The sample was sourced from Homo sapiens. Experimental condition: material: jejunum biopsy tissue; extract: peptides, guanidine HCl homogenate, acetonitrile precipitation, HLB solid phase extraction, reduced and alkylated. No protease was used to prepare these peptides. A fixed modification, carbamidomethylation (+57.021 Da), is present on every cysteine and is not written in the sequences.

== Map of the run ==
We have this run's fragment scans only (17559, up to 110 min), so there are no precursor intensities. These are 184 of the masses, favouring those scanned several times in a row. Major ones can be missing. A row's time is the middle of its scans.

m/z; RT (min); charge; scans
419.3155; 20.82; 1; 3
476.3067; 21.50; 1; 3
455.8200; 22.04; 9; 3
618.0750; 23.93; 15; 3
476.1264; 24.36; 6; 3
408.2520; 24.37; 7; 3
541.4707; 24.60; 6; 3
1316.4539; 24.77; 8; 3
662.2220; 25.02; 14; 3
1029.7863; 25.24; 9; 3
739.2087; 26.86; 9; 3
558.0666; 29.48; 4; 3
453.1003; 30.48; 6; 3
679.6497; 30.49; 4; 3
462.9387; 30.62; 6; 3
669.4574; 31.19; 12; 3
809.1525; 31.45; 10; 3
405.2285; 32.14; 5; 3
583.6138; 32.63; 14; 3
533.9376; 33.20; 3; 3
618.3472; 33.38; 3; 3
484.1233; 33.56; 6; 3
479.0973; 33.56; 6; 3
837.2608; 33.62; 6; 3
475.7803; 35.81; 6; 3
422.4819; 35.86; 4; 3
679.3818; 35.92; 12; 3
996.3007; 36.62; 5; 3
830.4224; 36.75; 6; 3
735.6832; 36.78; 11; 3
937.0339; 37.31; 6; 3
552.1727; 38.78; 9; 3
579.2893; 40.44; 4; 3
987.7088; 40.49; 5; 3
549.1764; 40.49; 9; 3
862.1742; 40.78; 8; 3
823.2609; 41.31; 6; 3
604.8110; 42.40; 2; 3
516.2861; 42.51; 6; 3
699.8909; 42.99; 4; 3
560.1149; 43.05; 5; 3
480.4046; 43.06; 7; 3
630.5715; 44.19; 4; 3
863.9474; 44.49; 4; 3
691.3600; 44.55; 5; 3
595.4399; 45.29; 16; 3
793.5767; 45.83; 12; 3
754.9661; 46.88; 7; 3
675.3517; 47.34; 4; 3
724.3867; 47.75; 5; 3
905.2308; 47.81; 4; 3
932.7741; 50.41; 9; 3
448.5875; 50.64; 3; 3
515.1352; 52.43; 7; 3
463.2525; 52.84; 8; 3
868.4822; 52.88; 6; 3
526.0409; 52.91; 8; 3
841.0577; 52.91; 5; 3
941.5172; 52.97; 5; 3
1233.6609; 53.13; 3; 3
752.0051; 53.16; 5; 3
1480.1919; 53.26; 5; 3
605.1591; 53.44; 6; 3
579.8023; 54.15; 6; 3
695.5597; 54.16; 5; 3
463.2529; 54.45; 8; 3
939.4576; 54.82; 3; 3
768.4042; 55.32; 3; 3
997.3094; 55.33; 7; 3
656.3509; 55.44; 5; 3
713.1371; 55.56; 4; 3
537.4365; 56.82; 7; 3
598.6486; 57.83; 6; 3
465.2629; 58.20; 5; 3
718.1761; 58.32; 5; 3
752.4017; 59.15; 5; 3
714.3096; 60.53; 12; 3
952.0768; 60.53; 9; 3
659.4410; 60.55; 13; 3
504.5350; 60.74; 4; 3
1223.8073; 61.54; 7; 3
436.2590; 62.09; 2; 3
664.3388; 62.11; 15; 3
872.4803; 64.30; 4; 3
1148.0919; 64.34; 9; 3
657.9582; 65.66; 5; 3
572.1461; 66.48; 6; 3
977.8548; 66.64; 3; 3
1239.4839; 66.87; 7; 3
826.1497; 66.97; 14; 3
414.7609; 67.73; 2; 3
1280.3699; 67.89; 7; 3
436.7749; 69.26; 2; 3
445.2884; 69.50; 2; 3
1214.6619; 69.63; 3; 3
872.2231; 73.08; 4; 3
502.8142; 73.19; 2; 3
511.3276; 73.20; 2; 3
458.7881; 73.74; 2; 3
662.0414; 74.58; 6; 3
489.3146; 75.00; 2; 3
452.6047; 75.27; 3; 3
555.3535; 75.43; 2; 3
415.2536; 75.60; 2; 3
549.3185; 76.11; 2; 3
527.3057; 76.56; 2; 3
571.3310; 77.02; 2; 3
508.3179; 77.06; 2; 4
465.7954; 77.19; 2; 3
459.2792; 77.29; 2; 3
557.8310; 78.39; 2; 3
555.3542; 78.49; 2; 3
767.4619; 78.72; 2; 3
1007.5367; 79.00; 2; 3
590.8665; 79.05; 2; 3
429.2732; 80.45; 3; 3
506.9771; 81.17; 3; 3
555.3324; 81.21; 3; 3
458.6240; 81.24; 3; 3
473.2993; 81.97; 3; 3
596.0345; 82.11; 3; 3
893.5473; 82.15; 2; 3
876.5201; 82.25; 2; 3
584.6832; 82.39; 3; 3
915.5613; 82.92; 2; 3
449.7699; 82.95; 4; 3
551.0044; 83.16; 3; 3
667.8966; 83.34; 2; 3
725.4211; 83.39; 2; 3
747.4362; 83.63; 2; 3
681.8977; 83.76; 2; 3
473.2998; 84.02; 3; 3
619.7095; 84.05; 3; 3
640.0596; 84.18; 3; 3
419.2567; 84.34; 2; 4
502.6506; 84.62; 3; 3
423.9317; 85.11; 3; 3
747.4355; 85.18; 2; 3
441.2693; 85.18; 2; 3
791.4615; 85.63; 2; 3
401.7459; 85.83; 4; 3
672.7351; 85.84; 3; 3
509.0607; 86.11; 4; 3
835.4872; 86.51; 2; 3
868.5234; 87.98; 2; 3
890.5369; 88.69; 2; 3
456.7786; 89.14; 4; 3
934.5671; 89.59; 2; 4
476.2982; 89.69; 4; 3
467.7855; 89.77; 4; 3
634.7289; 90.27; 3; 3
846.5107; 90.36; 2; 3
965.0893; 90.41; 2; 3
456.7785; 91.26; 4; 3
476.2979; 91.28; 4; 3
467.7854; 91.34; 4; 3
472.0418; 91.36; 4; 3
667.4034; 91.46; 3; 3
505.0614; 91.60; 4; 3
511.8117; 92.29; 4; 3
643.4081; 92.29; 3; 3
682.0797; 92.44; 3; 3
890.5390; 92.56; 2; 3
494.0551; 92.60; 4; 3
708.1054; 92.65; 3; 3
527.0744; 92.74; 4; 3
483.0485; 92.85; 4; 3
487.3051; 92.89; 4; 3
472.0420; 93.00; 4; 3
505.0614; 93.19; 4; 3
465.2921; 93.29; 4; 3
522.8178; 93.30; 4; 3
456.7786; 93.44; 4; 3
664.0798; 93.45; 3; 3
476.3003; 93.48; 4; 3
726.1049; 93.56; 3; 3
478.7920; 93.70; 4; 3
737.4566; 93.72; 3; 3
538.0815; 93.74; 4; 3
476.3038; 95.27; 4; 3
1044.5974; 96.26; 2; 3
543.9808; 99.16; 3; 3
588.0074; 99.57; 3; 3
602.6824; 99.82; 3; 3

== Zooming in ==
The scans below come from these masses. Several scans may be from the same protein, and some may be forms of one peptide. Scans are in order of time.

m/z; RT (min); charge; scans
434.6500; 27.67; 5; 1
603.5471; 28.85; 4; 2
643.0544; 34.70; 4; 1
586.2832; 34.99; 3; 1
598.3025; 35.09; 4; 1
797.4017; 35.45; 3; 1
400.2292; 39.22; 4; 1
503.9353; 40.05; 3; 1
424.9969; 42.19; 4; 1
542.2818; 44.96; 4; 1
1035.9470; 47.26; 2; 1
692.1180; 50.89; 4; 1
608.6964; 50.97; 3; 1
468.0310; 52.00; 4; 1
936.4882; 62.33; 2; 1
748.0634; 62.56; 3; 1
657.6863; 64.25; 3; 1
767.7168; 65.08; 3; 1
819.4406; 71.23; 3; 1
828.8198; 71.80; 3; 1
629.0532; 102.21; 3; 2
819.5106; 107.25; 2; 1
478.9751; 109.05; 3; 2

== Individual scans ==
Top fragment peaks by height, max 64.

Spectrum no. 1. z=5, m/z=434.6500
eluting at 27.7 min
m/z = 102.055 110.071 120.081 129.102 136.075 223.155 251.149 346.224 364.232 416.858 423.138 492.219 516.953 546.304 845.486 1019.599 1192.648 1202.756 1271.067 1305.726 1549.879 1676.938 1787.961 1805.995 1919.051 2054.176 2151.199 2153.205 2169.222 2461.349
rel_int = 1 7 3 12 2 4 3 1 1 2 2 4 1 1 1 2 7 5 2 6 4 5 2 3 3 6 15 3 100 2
Best match: HIIEKDKITTRTLKARMD - 0.99
Source protein: Proteasome subunit beta type-3 (PSMB3, P49720)
Ion assignments:
102.06,imm(E)
110.07,imm(H)
223.16,a(2)
251.15,b(2)
346.22,b(3)-18
364.23,b(3)
492.22,y(4)
516.95,y(13)^3+
546.30,y(9)^2+
1192.65,y(10)
1305.73,y(11)
1549.88,b(13)
1676.94,y(14)
1787.96,y(15)-18
1806.00,y(15)
1919.05,y(16)

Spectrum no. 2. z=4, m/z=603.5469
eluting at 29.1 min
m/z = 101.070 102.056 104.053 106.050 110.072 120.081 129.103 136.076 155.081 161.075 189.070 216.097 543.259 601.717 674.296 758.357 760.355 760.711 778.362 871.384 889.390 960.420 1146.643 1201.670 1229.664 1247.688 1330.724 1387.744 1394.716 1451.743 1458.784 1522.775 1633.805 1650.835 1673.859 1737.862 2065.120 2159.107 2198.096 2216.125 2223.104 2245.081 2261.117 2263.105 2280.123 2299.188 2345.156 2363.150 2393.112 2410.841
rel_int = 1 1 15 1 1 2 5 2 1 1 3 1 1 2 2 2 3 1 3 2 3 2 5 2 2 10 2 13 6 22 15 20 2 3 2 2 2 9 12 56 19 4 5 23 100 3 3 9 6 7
Best match: MGSNRGASQAGM[+15.9949]TGYGRPRQIIS - 0.90
Source protein: Transgelin (TAGLN, Q01995)
Ion assignments:
101.07,imm(Q)
104.05,imm(M)
106.05,y(1)
136.08,imm(Y)
161.08,a(2)
189.07,b(2)
216.10,int. SQ
674.30,b(7)
760.71,y(22)^3+
871.38,b(9)-18
889.39,b(9)
960.42,b(10)
1146.64,y(10)
1229.66,y(11)-18
1247.69,y(11)
1330.72,y(12)-64
1387.74,y(13)-64
1394.72,y(12)
1451.74,y(13)
1458.78,y(14)-64
1522.78,y(14)
1633.81,y(15)-17
1650.84,y(15)
1673.86,y(16)-64
1737.86,y(16)
2159.11,y(21)-64
2216.13,y(22)-64
2223.10,y(21)
2263.11,y(22)-17
2280.12,y(22)

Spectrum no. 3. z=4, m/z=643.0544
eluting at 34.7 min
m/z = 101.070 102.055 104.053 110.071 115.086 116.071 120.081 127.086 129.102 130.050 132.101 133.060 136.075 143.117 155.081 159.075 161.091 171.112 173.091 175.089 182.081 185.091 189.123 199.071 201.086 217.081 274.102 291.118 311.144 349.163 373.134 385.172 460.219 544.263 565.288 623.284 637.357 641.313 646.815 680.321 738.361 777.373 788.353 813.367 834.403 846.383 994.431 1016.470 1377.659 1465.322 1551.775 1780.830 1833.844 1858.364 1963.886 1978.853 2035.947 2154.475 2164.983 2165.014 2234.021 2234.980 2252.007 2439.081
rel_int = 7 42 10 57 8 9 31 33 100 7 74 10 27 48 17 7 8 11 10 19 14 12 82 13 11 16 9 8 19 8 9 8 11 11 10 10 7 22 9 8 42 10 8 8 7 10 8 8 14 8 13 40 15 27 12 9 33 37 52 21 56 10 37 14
Best match: AMKEGNQEKIYMKNDPSAESEGL - 0.99
Source protein: Corrinoid adenosyltransferase MMAB (MMAB, Q96EY8)
Ion assignments:
101.07,imm(Q)
102.06,imm(E)
104.05,imm(M)
132.10,y(1)
136.08,imm(Y)
171.11,y(2)-18
175.09,a(2)
189.12,y(2)
274.10,int. SEG
385.17,int. PSAE
460.22,b(4)
565.29,b(10)^2+
646.82,b(11)^2+
777.37,y(14)^2+
813.37,b(22)^3+
1016.47,b(9)
1551.78,b(13)
1780.83,b(15)
2035.95,b(18)
2165.01,b(19)
2234.02,b(20)-18
2234.98,b(20)-17
2252.01,b(20)

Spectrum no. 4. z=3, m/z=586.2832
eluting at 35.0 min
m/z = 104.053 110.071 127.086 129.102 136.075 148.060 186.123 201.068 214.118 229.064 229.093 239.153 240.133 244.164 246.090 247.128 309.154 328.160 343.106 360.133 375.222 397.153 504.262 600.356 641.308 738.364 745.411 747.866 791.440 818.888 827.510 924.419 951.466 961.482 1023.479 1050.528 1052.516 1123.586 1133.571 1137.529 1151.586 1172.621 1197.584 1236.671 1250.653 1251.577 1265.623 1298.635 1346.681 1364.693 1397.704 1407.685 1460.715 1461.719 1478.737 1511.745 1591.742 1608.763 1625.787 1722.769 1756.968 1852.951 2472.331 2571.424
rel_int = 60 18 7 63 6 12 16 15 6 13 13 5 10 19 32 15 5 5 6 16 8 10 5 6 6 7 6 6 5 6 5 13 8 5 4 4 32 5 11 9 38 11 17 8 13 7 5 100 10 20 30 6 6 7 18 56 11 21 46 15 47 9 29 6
Best match: MNNVTCTRIYEKVE - 0.99
Source protein: Fatty acid-binding protein 5 (FABP5, Q01469)
Ion assignments:
104.05,imm(M)
136.08,imm(Y)
148.06,y(1)
186.12,int. NV-28
214.12,int. NV
229.06,b(2)-17
229.09,int. NN
246.09,b(2)
247.13,y(2)
328.16,int. NNV
343.11,b(3)-17
360.13,b(3)
375.22,y(3)
504.26,y(4)
641.31,y(10)-17^2+
747.87,y(12)-17^2+
1197.58,y(9)
1298.64,y(10)
1397.70,y(11)
1511.75,y(12)
1608.76,y(13)-17
1625.79,y(13)

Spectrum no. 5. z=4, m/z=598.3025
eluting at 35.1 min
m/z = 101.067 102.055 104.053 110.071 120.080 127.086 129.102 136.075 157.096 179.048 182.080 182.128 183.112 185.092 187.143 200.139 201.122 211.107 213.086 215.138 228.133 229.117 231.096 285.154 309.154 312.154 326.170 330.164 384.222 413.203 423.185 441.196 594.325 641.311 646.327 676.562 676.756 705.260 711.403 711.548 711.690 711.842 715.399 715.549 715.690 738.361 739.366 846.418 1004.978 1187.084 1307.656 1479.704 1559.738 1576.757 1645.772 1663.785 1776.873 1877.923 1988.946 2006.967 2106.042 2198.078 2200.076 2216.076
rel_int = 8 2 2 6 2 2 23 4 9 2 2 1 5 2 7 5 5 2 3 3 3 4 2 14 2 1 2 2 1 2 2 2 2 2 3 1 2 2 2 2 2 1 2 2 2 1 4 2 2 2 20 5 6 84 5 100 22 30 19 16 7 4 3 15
Best match: GVQVETISPGDGRTFPKRGQTC - 0.99
Source protein: Peptidyl-prolyl cis-trans isomerase FKBP1A (FKBP1A, P62942)
Ion assignments:
102.06,imm(E)
120.08,imm(F)
129.10,a(2)
157.10,b(2)
179.05,y(1)
183.11,int. IS-18
185.09,int. SP
187.14,int. TI-28
200.14,int. VQ-28
201.12,int. IS
211.11,int. VE-18
213.09,int. ET-18
215.14,int. TI
228.13,int. VQ
229.12,int. VE
231.10,int. ET
285.15,b(3)
312.15,int. VET-18
330.16,int. VET
384.22,b(4)
711.84,y(12)^2+
846.42,y(7)
1307.66,y(11)
1479.70,y(13)
1559.74,y(14)-17
1576.76,y(14)
1645.77,y(15)-18
1663.79,y(15)
1776.87,y(16)
1877.92,y(17)
1988.95,y(18)-18
2006.97,y(18)
2106.04,y(19)
2216.08,y(20)-18

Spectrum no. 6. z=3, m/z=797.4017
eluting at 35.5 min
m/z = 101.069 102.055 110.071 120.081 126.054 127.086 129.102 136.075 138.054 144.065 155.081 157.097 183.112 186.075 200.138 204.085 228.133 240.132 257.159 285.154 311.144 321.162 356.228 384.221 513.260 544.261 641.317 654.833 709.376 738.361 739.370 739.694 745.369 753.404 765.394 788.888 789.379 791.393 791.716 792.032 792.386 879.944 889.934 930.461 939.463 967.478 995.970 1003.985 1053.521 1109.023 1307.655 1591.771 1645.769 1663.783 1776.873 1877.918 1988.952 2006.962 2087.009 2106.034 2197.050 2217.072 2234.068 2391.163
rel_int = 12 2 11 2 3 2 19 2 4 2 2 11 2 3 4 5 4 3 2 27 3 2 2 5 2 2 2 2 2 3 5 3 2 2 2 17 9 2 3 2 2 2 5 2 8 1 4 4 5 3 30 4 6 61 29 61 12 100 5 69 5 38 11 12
The same neutral mass as scan 5, at another charge and at about the same time. The peaks in common include that scan's b(3), b(4), y(11), y(15), y(16), y(17), y(18) and y(19).
Best match: GVQVETISPGDGRTFPKRGQTC - 0.90
Source protein: Peptidyl-prolyl cis-trans isomerase FKBP1A (FKBP1A, P62942)
Ion assignments:
101.07,imm(Q)
102.06,imm(E)
120.08,imm(F)
127.09,int. PG-28
129.10,a(2)
155.08,int. PG
157.10,b(2)
200.14,int. VQ-28
228.13,int. VQ
257.16,a(3)
285.15,b(3)
311.14,y(5)^2+
356.23,a(4)
384.22,b(4)
513.26,b(5)
709.38,b(7)-18
745.37,y(20)^3+
788.89,y(14)^2+
791.39,parent-18^3+
791.72,parent-17^3+
879.94,y(16)-18^2+
930.46,y(17)-18^2+
939.46,y(17)^2+
1003.99,y(18)^2+
1053.52,y(19)^2+
1109.02,y(20)-17^2+
1307.66,y(11)
1645.77,y(15)-18
1663.78,y(15)
1776.87,y(16)
1877.92,y(17)
1988.95,y(18)-18
2006.96,y(18)
2106.03,y(19)
2217.07,y(20)-17
2234.07,y(20)

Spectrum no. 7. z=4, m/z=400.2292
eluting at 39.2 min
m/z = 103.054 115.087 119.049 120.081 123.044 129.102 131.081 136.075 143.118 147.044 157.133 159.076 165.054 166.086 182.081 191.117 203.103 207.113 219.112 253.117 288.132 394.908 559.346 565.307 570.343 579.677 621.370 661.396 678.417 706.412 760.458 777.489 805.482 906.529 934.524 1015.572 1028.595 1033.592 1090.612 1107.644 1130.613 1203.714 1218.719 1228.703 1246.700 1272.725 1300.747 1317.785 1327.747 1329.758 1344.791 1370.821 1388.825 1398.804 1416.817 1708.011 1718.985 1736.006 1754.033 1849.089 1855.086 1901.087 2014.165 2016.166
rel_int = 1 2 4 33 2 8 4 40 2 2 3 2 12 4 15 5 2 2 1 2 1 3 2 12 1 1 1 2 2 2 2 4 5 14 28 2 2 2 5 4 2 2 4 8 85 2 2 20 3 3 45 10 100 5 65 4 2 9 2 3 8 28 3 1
Best match: VFRRFVEVGRVAY - 0.99
Source protein: Large ribosomal subunit protein eL14 (RPL14, P50914)
Ion assignments:
120.08,imm(F)
136.08,imm(Y)
182.08,y(1)
253.12,y(2)
559.35,b(4)
565.31,y(5)
678.42,a(5)
706.41,b(5)
777.49,a(6)
805.48,b(6)
906.53,a(7)
934.52,b(7)
1015.57,b(8)-18
1033.59,b(8)
1090.61,b(9)
1228.70,b(10)-18
1388.83,a(12)
1398.80,b(12)-18
1416.82,b(12)

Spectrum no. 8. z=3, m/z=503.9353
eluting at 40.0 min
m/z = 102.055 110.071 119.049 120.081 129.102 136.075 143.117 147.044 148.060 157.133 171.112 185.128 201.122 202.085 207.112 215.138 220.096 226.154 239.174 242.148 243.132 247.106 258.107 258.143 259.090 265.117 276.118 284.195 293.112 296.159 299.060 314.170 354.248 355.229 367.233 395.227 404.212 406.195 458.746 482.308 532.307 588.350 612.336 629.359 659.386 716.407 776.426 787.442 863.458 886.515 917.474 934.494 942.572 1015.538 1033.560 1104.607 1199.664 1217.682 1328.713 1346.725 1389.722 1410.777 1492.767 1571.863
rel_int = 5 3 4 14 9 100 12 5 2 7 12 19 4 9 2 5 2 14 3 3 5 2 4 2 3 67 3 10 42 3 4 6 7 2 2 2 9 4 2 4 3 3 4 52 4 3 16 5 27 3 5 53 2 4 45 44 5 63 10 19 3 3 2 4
Best match: YELAVASFPKKQE - 0.99
Source protein: Cytochrome c oxidase subunit 7A2, mitochondrial (COX7A2, P14406)
Ion assignments:
102.06,imm(E)
120.08,imm(F)
136.08,imm(Y)
143.12,int. AV-28
148.06,y(1)
157.13,int. LA-28
171.11,int. AV
185.13,int. LA
215.14,int. EL-28
226.15,int. PK
242.15,int. AVA
243.13,int. EL
258.11,y(2)-18
258.14,y(4)-17^2+
259.09,y(2)-17
265.12,a(2)
276.12,y(2)
284.20,int. LAV
293.11,b(2)
296.16,int. ELA-18
314.17,int. ELA
354.25,int. PKK
404.21,y(3)
406.20,b(3)
458.75,y(8)-18^2+
482.31,int. PKKQ
532.31,y(4)
612.34,y(5)-17
629.36,y(5)
776.43,y(6)
863.46,y(7)
917.47,y(8)-17
934.49,y(8)
1033.56,y(9)
1104.61,y(10)
1199.66,y(11)-18
1217.68,y(11)
1328.71,y(12)-18
1346.73,y(12)

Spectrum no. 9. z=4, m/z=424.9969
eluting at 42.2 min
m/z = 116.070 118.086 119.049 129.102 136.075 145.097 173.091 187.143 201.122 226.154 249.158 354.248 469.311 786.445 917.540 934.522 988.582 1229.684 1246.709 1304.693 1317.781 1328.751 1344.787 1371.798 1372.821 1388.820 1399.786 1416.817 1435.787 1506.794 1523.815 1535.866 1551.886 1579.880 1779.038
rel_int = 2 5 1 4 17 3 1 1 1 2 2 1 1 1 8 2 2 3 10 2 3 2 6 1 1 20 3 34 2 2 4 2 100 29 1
Best match: VFRRFVEVGRVAYV - 0.90
Source protein: Large ribosomal subunit protein eL14 (RPL14, P50914)
Ion assignments:
118.09,y(1)
136.08,imm(Y)
934.52,b(7)
1229.68,b(10)-17
1246.71,b(10)
1328.75,b(11)-17
1388.82,a(12)
1399.79,b(12)-17
1416.82,b(12)
1551.89,a(13)
1579.88,b(13)

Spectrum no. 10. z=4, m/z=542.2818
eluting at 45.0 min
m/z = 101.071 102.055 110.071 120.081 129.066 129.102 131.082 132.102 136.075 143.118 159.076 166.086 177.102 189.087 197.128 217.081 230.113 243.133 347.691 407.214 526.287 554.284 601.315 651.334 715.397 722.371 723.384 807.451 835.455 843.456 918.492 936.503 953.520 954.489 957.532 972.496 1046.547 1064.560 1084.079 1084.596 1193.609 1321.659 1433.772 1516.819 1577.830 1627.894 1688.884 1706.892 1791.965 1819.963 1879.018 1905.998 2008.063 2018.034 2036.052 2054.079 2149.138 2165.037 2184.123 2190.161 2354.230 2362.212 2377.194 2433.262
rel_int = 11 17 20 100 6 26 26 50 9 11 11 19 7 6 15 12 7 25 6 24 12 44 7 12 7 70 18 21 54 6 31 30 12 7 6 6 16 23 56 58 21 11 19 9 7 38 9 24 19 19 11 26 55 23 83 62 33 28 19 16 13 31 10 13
Best match: TSSAIETSAVLSEVSIGATTEI - 0.90
Source protein: Mucin-16 (MUC16, Q8WXI7)
Ion assignments:
102.06,imm(E)
132.10,y(1)
189.09,b(2)
243.13,y(2)-18
1577.83,y(16)
1688.88,y(17)-18
1706.89,y(17)
1819.96,y(18)
1906.00,b(20)

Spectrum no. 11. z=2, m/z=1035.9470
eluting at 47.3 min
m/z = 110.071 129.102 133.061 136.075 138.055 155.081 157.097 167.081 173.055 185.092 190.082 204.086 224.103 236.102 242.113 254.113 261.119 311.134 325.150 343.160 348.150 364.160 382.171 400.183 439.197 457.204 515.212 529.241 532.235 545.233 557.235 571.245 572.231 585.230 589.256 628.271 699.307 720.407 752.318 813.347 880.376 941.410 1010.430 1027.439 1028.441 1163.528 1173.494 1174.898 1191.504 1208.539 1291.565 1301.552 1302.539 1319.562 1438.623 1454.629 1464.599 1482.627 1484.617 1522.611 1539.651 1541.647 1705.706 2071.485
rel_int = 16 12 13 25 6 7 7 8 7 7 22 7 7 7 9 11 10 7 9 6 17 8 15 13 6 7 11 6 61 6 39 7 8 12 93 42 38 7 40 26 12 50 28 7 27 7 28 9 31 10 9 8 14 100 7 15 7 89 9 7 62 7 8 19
Best match: [+42.0106]-VDYHAANQSYQYGPSSAGN - 0.99
Source protein: Alpha-actinin-4 (ACTN4, O43707)
Ion assignments:
110.07,imm(H)
133.06,y(1)
136.08,imm(Y)
155.08,int. GP
157.10,int. PS-28
167.08,int. PS-18
173.06,y(2)-17
185.09,int. PS
190.08,y(2)
224.10,int. GPS-18
242.11,int. GPS
261.12,y(3)
343.16,int. PSSA
348.15,y(4)
400.18,int. PSSAG
515.21,y(6)-17
529.24,a(4)
532.24,y(6)
557.24,b(4)
571.25,y(7)-18
572.23,y(7)-17
589.26,y(7)
628.27,b(5)
699.31,b(6)
752.32,y(8)
813.35,b(7)
880.38,y(9)
941.41,b(8)
1010.43,b(9)-18
1028.44,b(9)
1173.49,b(10)-18
1191.50,b(10)
1291.57,a(11)
1301.55,b(11)-18
1302.54,b(11)-17
1319.56,b(11)
1454.63,a(12)
1482.63,b(12)
1522.61,b(13)-17
1539.65,b(13)
1705.71,b(15)-18

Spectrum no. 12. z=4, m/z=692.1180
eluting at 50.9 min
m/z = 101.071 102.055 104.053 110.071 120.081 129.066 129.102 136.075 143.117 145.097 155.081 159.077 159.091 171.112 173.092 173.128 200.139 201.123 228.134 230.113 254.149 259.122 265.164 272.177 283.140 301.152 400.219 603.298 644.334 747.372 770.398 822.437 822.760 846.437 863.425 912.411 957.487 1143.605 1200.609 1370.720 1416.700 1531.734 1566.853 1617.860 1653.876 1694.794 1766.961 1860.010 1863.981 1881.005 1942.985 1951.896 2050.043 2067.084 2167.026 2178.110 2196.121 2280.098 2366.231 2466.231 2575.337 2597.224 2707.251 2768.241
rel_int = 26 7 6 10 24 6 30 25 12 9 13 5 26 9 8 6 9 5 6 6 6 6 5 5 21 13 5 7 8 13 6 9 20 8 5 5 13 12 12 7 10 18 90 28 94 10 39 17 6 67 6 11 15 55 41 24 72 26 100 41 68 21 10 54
Best match: ATQVGIEWNLSPVGRVTPKEWRNQ - 0.99
Source protein: Cytochrome c oxidase subunit 7B, mitochondrial (COX7B, P24311)
Ion assignments:
101.07,imm(Q)
102.06,imm(E)
129.07,y(1)-18
143.12,int. GI-28
145.10,a(2)
155.08,b(2)-18
159.09,imm(W)
171.11,int. GI
173.09,b(2)
173.13,int. LS-28
200.14,int. QV-28
201.12,int. LS
228.13,int. QV
230.11,int. TQ
254.15,int. PVG
283.14,b(3)-18
301.15,b(3)
400.22,b(4)
603.30,y(4)
822.44,y(21)^3+
957.49,y(7)
1370.72,y(11)
1566.85,y(13)
1653.88,y(14)
1766.96,y(15)
1863.98,y(16)-17
1881.01,y(16)
2050.04,y(17)-17
2067.08,y(17)
2178.11,y(18)-18
2196.12,y(18)
2366.23,y(20)
2575.34,y(22)-18

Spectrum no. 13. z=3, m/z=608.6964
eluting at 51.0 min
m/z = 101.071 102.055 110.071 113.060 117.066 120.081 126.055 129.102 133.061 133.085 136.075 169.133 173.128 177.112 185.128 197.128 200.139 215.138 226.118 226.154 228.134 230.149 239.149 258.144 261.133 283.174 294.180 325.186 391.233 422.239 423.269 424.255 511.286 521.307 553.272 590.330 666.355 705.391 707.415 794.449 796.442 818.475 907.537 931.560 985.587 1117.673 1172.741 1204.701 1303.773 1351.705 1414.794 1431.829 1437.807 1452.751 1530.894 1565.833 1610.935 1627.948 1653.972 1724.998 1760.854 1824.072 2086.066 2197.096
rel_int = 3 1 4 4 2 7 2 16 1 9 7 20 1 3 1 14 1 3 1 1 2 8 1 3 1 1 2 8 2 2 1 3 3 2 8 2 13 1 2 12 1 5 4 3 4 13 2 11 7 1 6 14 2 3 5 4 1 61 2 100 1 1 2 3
Best match: VPPVQVSPLIKLGRYSA - 0.99
Source protein: ATP synthase F(0) complex subunit e, mitochondrial (ATP5ME, P56385)
Ion assignments:
101.07,imm(Q)
136.08,imm(Y)
169.13,a(2)
197.13,b(2)
200.14,int. VQ-28
228.13,int. VQ
294.18,b(3)
325.19,int. PVQ
422.24,int. PPVQ
424.26,int. PVQV
511.29,int. PVQVS
521.31,b(5)
553.27,y(5)
666.36,y(6)
794.45,y(7)
907.54,y(8)
1117.67,y(10)
1204.70,y(11)
1303.77,y(12)
1414.79,y(13)-17
1431.83,y(13)
1530.89,y(14)
1610.94,y(15)-17
1627.95,y(15)
1725.00,y(16)
1824.07,parent

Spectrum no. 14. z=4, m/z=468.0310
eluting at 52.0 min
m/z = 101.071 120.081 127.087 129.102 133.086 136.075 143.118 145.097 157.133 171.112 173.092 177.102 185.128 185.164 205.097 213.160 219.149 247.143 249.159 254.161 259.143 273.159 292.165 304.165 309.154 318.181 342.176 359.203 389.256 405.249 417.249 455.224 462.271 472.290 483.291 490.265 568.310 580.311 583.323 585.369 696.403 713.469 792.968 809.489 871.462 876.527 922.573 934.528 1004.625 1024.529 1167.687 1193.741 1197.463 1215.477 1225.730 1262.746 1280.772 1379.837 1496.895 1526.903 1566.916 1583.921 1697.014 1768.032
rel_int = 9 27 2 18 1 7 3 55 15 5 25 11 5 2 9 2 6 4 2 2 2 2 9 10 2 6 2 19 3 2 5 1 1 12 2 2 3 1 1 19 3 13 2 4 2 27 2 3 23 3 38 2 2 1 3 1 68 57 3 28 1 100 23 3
Best match: TALGFVLYKYKLLPRS - 0.99
Source protein: Amine oxidase [flavin-containing] A (MAOA, P21397)
Ion assignments:
120.08,imm(F)
136.08,imm(Y)
143.12,int. LG-28
145.10,a(2)
157.13,int. AL-28
171.11,int. LG
173.09,b(2)
177.10,int. GF-28
185.13,int. AL
185.16,int. VL-28
205.10,int. GF
213.16,int. VL
219.15,int. FV-28
247.14,int. FV
254.16,int. PR
292.17,int. YK
304.17,int. GFV
318.18,int. LGF
342.18,y(3)-17
359.20,y(3)
405.25,int. LYK
417.25,int. LGFV
462.27,a(5)
472.29,y(4)
490.27,b(5)
568.31,int. LYKY
583.32,int. YKYK
585.37,y(5)
713.47,y(6)
876.53,y(7)
1004.63,y(8)
1167.69,y(9)
1280.77,y(10)
1379.84,y(11)
1526.90,y(12)
1566.92,y(13)-17
1583.92,y(13)
1697.01,y(14)

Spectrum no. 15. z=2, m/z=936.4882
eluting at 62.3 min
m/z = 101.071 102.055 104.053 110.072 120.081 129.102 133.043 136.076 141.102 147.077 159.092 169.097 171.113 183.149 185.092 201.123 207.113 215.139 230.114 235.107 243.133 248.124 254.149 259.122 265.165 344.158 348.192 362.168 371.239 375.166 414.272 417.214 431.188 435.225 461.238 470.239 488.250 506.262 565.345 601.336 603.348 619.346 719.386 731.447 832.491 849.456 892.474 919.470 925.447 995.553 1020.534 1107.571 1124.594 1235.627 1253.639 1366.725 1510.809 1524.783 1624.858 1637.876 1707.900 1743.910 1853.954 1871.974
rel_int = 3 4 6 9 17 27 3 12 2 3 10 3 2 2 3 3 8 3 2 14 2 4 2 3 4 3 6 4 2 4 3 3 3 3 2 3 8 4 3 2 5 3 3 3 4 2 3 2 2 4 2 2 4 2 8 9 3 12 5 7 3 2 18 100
Best match: SFLSALEEYTKKLNTQ - 0.99
Source protein: Apolipoprotein A-I (APOA1, P02647)
Ion assignments:
101.07,imm(Q)
102.06,imm(E)
120.08,imm(F)
136.08,imm(Y)
147.08,y(1)
201.12,int. LS
207.11,a(2)
215.14,int. LE-28
230.11,y(2)-18
235.11,b(2)
243.13,int. LE
248.12,y(2)
344.16,y(3)-18
348.19,b(3)
362.17,y(3)
417.21,b(4)-18
435.23,b(4)
488.25,b(5)-18
506.26,b(5)
601.34,b(6)-18
603.35,y(5)
619.35,b(6)
719.39,y(12)^2+
731.45,y(6)
832.49,y(7)
995.55,y(8)
1107.57,y(9)-17
1124.59,y(9)
1235.63,y(10)-18
1253.64,y(10)
1366.73,y(11)
1510.81,b(13)
1524.78,y(13)
1624.86,b(14)
1637.88,y(14)
1707.90,b(15)-18
1871.97,parent

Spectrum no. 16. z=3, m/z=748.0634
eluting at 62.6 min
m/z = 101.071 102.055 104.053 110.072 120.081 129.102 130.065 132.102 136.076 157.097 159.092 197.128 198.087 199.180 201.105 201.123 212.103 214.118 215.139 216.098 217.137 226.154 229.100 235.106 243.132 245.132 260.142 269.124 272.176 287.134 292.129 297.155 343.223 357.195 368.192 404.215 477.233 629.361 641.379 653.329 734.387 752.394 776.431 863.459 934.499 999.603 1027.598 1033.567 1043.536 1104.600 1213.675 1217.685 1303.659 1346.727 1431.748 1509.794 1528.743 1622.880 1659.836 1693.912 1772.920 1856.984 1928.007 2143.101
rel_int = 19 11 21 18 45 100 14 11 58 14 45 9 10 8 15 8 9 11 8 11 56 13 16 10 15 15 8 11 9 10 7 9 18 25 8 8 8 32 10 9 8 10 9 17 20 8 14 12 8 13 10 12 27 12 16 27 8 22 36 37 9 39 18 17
Against scan 8, this peptide measures about 732.38 Da heavier. The peaks in common include that scan's y(5), y(6), y(7), y(8), y(9), y(10), y(11) and y(12).
Best match: VGGTAYAIYELAVASFPKKQE - 0.99
Source protein: Cytochrome c oxidase subunit 7A2, mitochondrial (COX7A2, P14406)
Ion assignments:
101.07,imm(Q)
102.06,imm(E)
120.08,imm(F)
129.10,a(2)
136.08,imm(Y)
157.10,b(2)
198.09,int. GGT-18
214.12,b(3)
215.14,int. EL-28
216.10,int. GGT
226.15,int. PK
235.11,int. AY
243.13,int. EL
287.13,int. GGTA
297.16,b(4)-18
368.19,b(5)-18
404.22,y(3)
477.23,int. AIYE
629.36,y(5)
776.43,y(6)
863.46,y(7)
934.50,y(8)
1033.57,y(9)
1043.54,y(19)^2+
1104.60,y(10)
1217.69,y(11)
1346.73,y(12)
1509.79,y(13)
1622.88,y(14)
1693.91,y(15)
1856.98,y(16)
1928.01,y(17)
2143.10,y(20)

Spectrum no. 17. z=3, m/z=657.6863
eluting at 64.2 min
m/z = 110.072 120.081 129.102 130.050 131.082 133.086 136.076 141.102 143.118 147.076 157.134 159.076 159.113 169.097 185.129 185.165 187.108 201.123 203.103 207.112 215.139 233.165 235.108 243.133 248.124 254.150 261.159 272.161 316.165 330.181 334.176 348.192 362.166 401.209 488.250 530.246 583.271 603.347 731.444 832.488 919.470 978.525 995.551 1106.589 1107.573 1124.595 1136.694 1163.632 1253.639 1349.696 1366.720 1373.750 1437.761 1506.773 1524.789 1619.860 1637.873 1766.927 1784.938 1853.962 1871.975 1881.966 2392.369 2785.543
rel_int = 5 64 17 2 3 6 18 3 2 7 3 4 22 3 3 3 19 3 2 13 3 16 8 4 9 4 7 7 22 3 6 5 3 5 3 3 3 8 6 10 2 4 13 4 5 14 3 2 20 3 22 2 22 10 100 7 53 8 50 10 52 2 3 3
Relative to scan 15, the neutral mass is about 99.08 Da heavier. Shared peaks include scan 15's y(6), y(7), y(8), y(9), y(10), y(11), y(13) and y(14). Moved by the same mass: scan 15's b(2) to 334.18 (b(3) here).
Best match: VSFLSALEEYTKKLNTQ - 0.99
Source protein: Apolipoprotein A-I (APOA1, P02647)
Ion assignments:
120.08,imm(F)
130.05,y(1)-17
131.08,int. SA-28
136.08,imm(Y)
147.08,y(1)
157.13,int. AL-28
159.08,int. SA
159.11,a(2)
169.10,b(2)-18
185.13,int. AL
187.11,b(2)
201.12,int. LS
207.11,int. SF-28
215.14,int. LE-28
233.17,int. FL-28
235.11,int. SF
243.13,int. LE
248.12,y(2)
254.15,int. LSA-18
261.16,int. FL
272.16,int. LSA
316.17,b(3)-18
330.18,int. SFL-18
334.18,b(3)
348.19,int. SFL
362.17,y(3)
603.35,y(5)
731.44,y(6)
832.49,y(7)
978.53,y(8)-17
995.55,y(8)
1106.59,y(9)-18
1107.57,y(9)-17
1124.60,y(9)
1253.64,y(10)
1349.70,y(11)-17
1366.72,y(11)
1437.76,y(12)
1506.77,y(13)-18
1524.79,y(13)
1619.86,y(14)-18
1637.87,y(14)
1766.93,y(15)-18
1784.94,y(15)
1853.96,y(16)-18
1871.98,y(16)

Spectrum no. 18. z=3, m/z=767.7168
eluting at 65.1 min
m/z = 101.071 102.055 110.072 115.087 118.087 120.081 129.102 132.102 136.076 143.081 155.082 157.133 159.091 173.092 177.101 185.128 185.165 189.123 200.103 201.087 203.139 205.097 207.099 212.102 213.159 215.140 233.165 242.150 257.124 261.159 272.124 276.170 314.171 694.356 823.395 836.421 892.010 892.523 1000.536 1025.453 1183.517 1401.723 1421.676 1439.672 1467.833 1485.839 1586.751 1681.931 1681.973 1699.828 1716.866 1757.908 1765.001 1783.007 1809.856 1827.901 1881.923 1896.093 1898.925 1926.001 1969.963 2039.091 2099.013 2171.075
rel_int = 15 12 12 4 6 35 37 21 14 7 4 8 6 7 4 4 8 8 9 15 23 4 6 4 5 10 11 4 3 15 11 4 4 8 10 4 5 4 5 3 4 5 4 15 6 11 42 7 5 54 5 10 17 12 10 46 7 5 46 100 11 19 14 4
Best match: GFFKDVESDSAKQFLQAAEAI - 0.99
Source protein: Protein disulfide-isomerase (P4HB, P07237)
Ion assignments:
101.07,imm(Q)
102.06,imm(E)
115.09,int. AA-28
120.08,imm(F)
132.10,y(1)
143.08,int. AA
173.09,int. AE-28
177.10,a(2)
185.13,y(2)-18
200.10,int. QA
201.09,int. AE
203.14,y(2)
205.10,b(2)
233.17,int. FL-28
242.15,int. LQ
261.16,int. FL
272.12,int. AAE
276.17,int. FK
314.17,y(3)-18
694.36,b(6)
823.40,b(7)
1025.45,b(9)
1183.52,b(11)
1421.68,b(13)-18
1439.67,b(13)
1586.75,b(14)
1699.83,b(15)
1809.86,b(16)-18
1827.90,b(16)
1881.92,b(17)-17
1898.93,b(17)
1969.96,b(18)
2099.01,b(19)

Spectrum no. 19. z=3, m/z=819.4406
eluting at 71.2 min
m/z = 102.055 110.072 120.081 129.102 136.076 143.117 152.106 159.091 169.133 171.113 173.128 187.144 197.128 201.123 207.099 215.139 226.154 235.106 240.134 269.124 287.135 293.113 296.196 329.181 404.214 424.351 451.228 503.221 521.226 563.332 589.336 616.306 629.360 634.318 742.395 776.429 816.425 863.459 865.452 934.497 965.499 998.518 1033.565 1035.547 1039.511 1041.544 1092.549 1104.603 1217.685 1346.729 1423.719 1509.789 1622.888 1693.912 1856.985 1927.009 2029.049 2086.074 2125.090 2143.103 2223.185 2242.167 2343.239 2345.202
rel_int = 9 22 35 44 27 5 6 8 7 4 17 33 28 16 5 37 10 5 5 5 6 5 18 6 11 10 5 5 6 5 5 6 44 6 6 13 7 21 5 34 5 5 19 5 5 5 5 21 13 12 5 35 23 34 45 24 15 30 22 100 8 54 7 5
Relative to scan 16, this peptide measures about 214.13 Da heavier. Shared peaks include that scan's y(10), y(11), y(12), y(13), y(14), y(15), y(16) and y(20).
Best match: LTVGGTAYAIYELAVASFPKKQE - 0.99
Source protein: Cytochrome c oxidase subunit 7A2, mitochondrial (COX7A2, P14406)
Ion assignments:
102.06,imm(E)
120.08,imm(F)
136.08,imm(Y)
143.12,int. AV-28
171.11,int. AV
173.13,int. TV-28
187.14,a(2)
197.13,b(2)-18
201.12,int. TV
215.14,b(2)
226.15,int. PK
235.11,int. AY
287.14,int. GGTA
293.11,int. YE
296.20,b(3)-18
329.18,int. AVAS
404.21,y(3)
629.36,y(5)
776.43,y(6)
816.43,b(9)-18
863.46,y(7)
934.50,y(8)
1033.57,y(9)
1104.60,y(10)
1217.69,y(11)
1346.73,y(12)
1509.79,y(13)
1622.89,y(14)
1693.91,y(15)
1856.99,y(16)
2029.05,y(18)
2086.07,y(19)
2125.09,y(20)-18
2143.10,y(20)
2242.17,y(21)

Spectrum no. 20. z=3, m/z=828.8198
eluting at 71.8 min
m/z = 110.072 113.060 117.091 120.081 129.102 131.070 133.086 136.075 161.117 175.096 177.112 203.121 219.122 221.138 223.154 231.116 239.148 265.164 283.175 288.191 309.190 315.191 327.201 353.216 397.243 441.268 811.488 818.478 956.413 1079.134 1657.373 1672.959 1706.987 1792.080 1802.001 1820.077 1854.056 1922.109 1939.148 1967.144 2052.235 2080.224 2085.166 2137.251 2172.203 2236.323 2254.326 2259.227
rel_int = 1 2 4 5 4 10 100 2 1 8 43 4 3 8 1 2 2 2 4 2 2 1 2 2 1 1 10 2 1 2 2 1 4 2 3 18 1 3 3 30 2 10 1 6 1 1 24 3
Best match: MVPPVQVSPLIKLGRYSALFLGV - 0.30; other - 0.70
Source protein: ATP synthase F(0) complex subunit e, mitochondrial (ATP5ME, P56385), if the peptide is right
Ion assignments:
120.08,imm(F)
136.08,imm(Y)
203.12,a(2)
231.12,b(2)
288.19,y(3)
1079.13,y(20)^2+
2236.32,y(21)-18
2254.33,y(21)

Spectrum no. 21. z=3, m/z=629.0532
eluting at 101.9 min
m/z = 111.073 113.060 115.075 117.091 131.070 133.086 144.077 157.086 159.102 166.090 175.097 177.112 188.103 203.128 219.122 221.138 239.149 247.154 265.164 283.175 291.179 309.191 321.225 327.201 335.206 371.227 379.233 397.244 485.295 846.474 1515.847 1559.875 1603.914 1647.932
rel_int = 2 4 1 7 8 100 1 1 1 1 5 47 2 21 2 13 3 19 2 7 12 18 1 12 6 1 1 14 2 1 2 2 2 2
Best match: no confident match

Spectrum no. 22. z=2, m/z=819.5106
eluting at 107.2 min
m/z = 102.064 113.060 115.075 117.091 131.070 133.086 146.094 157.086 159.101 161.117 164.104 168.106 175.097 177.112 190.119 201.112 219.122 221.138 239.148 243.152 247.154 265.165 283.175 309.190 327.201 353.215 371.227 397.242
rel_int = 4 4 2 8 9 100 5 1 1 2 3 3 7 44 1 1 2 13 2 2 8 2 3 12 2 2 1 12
Best match: none found

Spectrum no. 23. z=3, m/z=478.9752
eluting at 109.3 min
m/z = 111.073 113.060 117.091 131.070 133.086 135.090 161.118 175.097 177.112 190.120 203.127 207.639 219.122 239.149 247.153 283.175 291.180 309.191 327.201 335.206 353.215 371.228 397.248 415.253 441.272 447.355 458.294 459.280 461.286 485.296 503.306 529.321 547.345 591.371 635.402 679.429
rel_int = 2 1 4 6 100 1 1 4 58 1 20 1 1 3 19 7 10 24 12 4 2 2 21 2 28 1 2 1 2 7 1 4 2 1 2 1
Best match: none found

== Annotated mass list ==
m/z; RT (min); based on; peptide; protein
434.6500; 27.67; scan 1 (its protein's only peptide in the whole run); HIIEKDKITTRTLKARMD; PSMB3 (rests on one peptide)
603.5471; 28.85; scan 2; MGSNRGASQAGM[+15.9949]TGYGRPRQIIS; TAGLN
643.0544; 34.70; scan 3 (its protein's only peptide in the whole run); AMKEGNQEKIYMKNDPSAESEGL; MMAB (rests on one peptide)
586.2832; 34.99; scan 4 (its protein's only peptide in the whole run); MNNVTCTRIYEKVE; FABP5 (rests on one peptide)
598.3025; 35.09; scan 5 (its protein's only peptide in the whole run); GVQVETISPGDGRTFPKRGQTC; FKBP1A (rests on one peptide)
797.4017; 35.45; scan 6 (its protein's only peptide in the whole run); GVQVETISPGDGRTFPKRGQTC; FKBP1A (rests on one peptide)
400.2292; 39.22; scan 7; VFRRFVEVGRVAY; RPL14
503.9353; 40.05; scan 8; YELAVASFPKKQE; COX7A2
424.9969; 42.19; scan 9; VFRRFVEVGRVAYV; RPL14
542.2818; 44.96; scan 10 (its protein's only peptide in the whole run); TSSAIETSAVLSEVSIGATTEI; MUC16 (rests on one peptide)
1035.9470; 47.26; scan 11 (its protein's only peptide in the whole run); [+42.0106]-VDYHAANQSYQYGPSSAGN; ACTN4 (rests on one peptide)
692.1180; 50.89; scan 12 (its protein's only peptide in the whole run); ATQVGIEWNLSPVGRVTPKEWRNQ; COX7B (rests on one peptide)
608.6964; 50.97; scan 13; VPPVQVSPLIKLGRYSA; ATP5ME
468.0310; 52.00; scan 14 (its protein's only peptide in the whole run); TALGFVLYKYKLLPRS; MAOA (rests on one peptide)
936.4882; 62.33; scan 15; SFLSALEEYTKKLNTQ; APOA1
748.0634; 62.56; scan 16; VGGTAYAIYELAVASFPKKQE; COX7A2
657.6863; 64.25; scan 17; VSFLSALEEYTKKLNTQ; APOA1
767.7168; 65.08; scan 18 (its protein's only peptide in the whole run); GFFKDVESDSAKQFLQAAEAI; P4HB (rests on one peptide)
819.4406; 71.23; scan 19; LTVGGTAYAIYELAVASFPKKQE; COX7A2
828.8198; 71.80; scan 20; MVPPVQVSPLIKLGRYSALFLGV (only a guess); ATP5ME, if the peptide is right
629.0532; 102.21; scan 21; unassigned; -
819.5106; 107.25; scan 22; unassigned; -
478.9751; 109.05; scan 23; unassigned; -

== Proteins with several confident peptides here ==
- Scans 7 and 9: 2 peptides of Large ribosomal subunit protein eL14 (RPL14, P50914). These scans cover residues 2-15 of its 215 residues.
- Scans 8, 16 and 19: 3 peptides of Cytochrome c oxidase subunit 7A2, mitochondrial (COX7A2, P14406). These scans cover residues 61-83 of its 83 residues.
- Scans 15 and 17: 2 peptides of Apolipoprotein A-I (APOA1, P02647). These scans cover residues 251-267 of its 267 residues.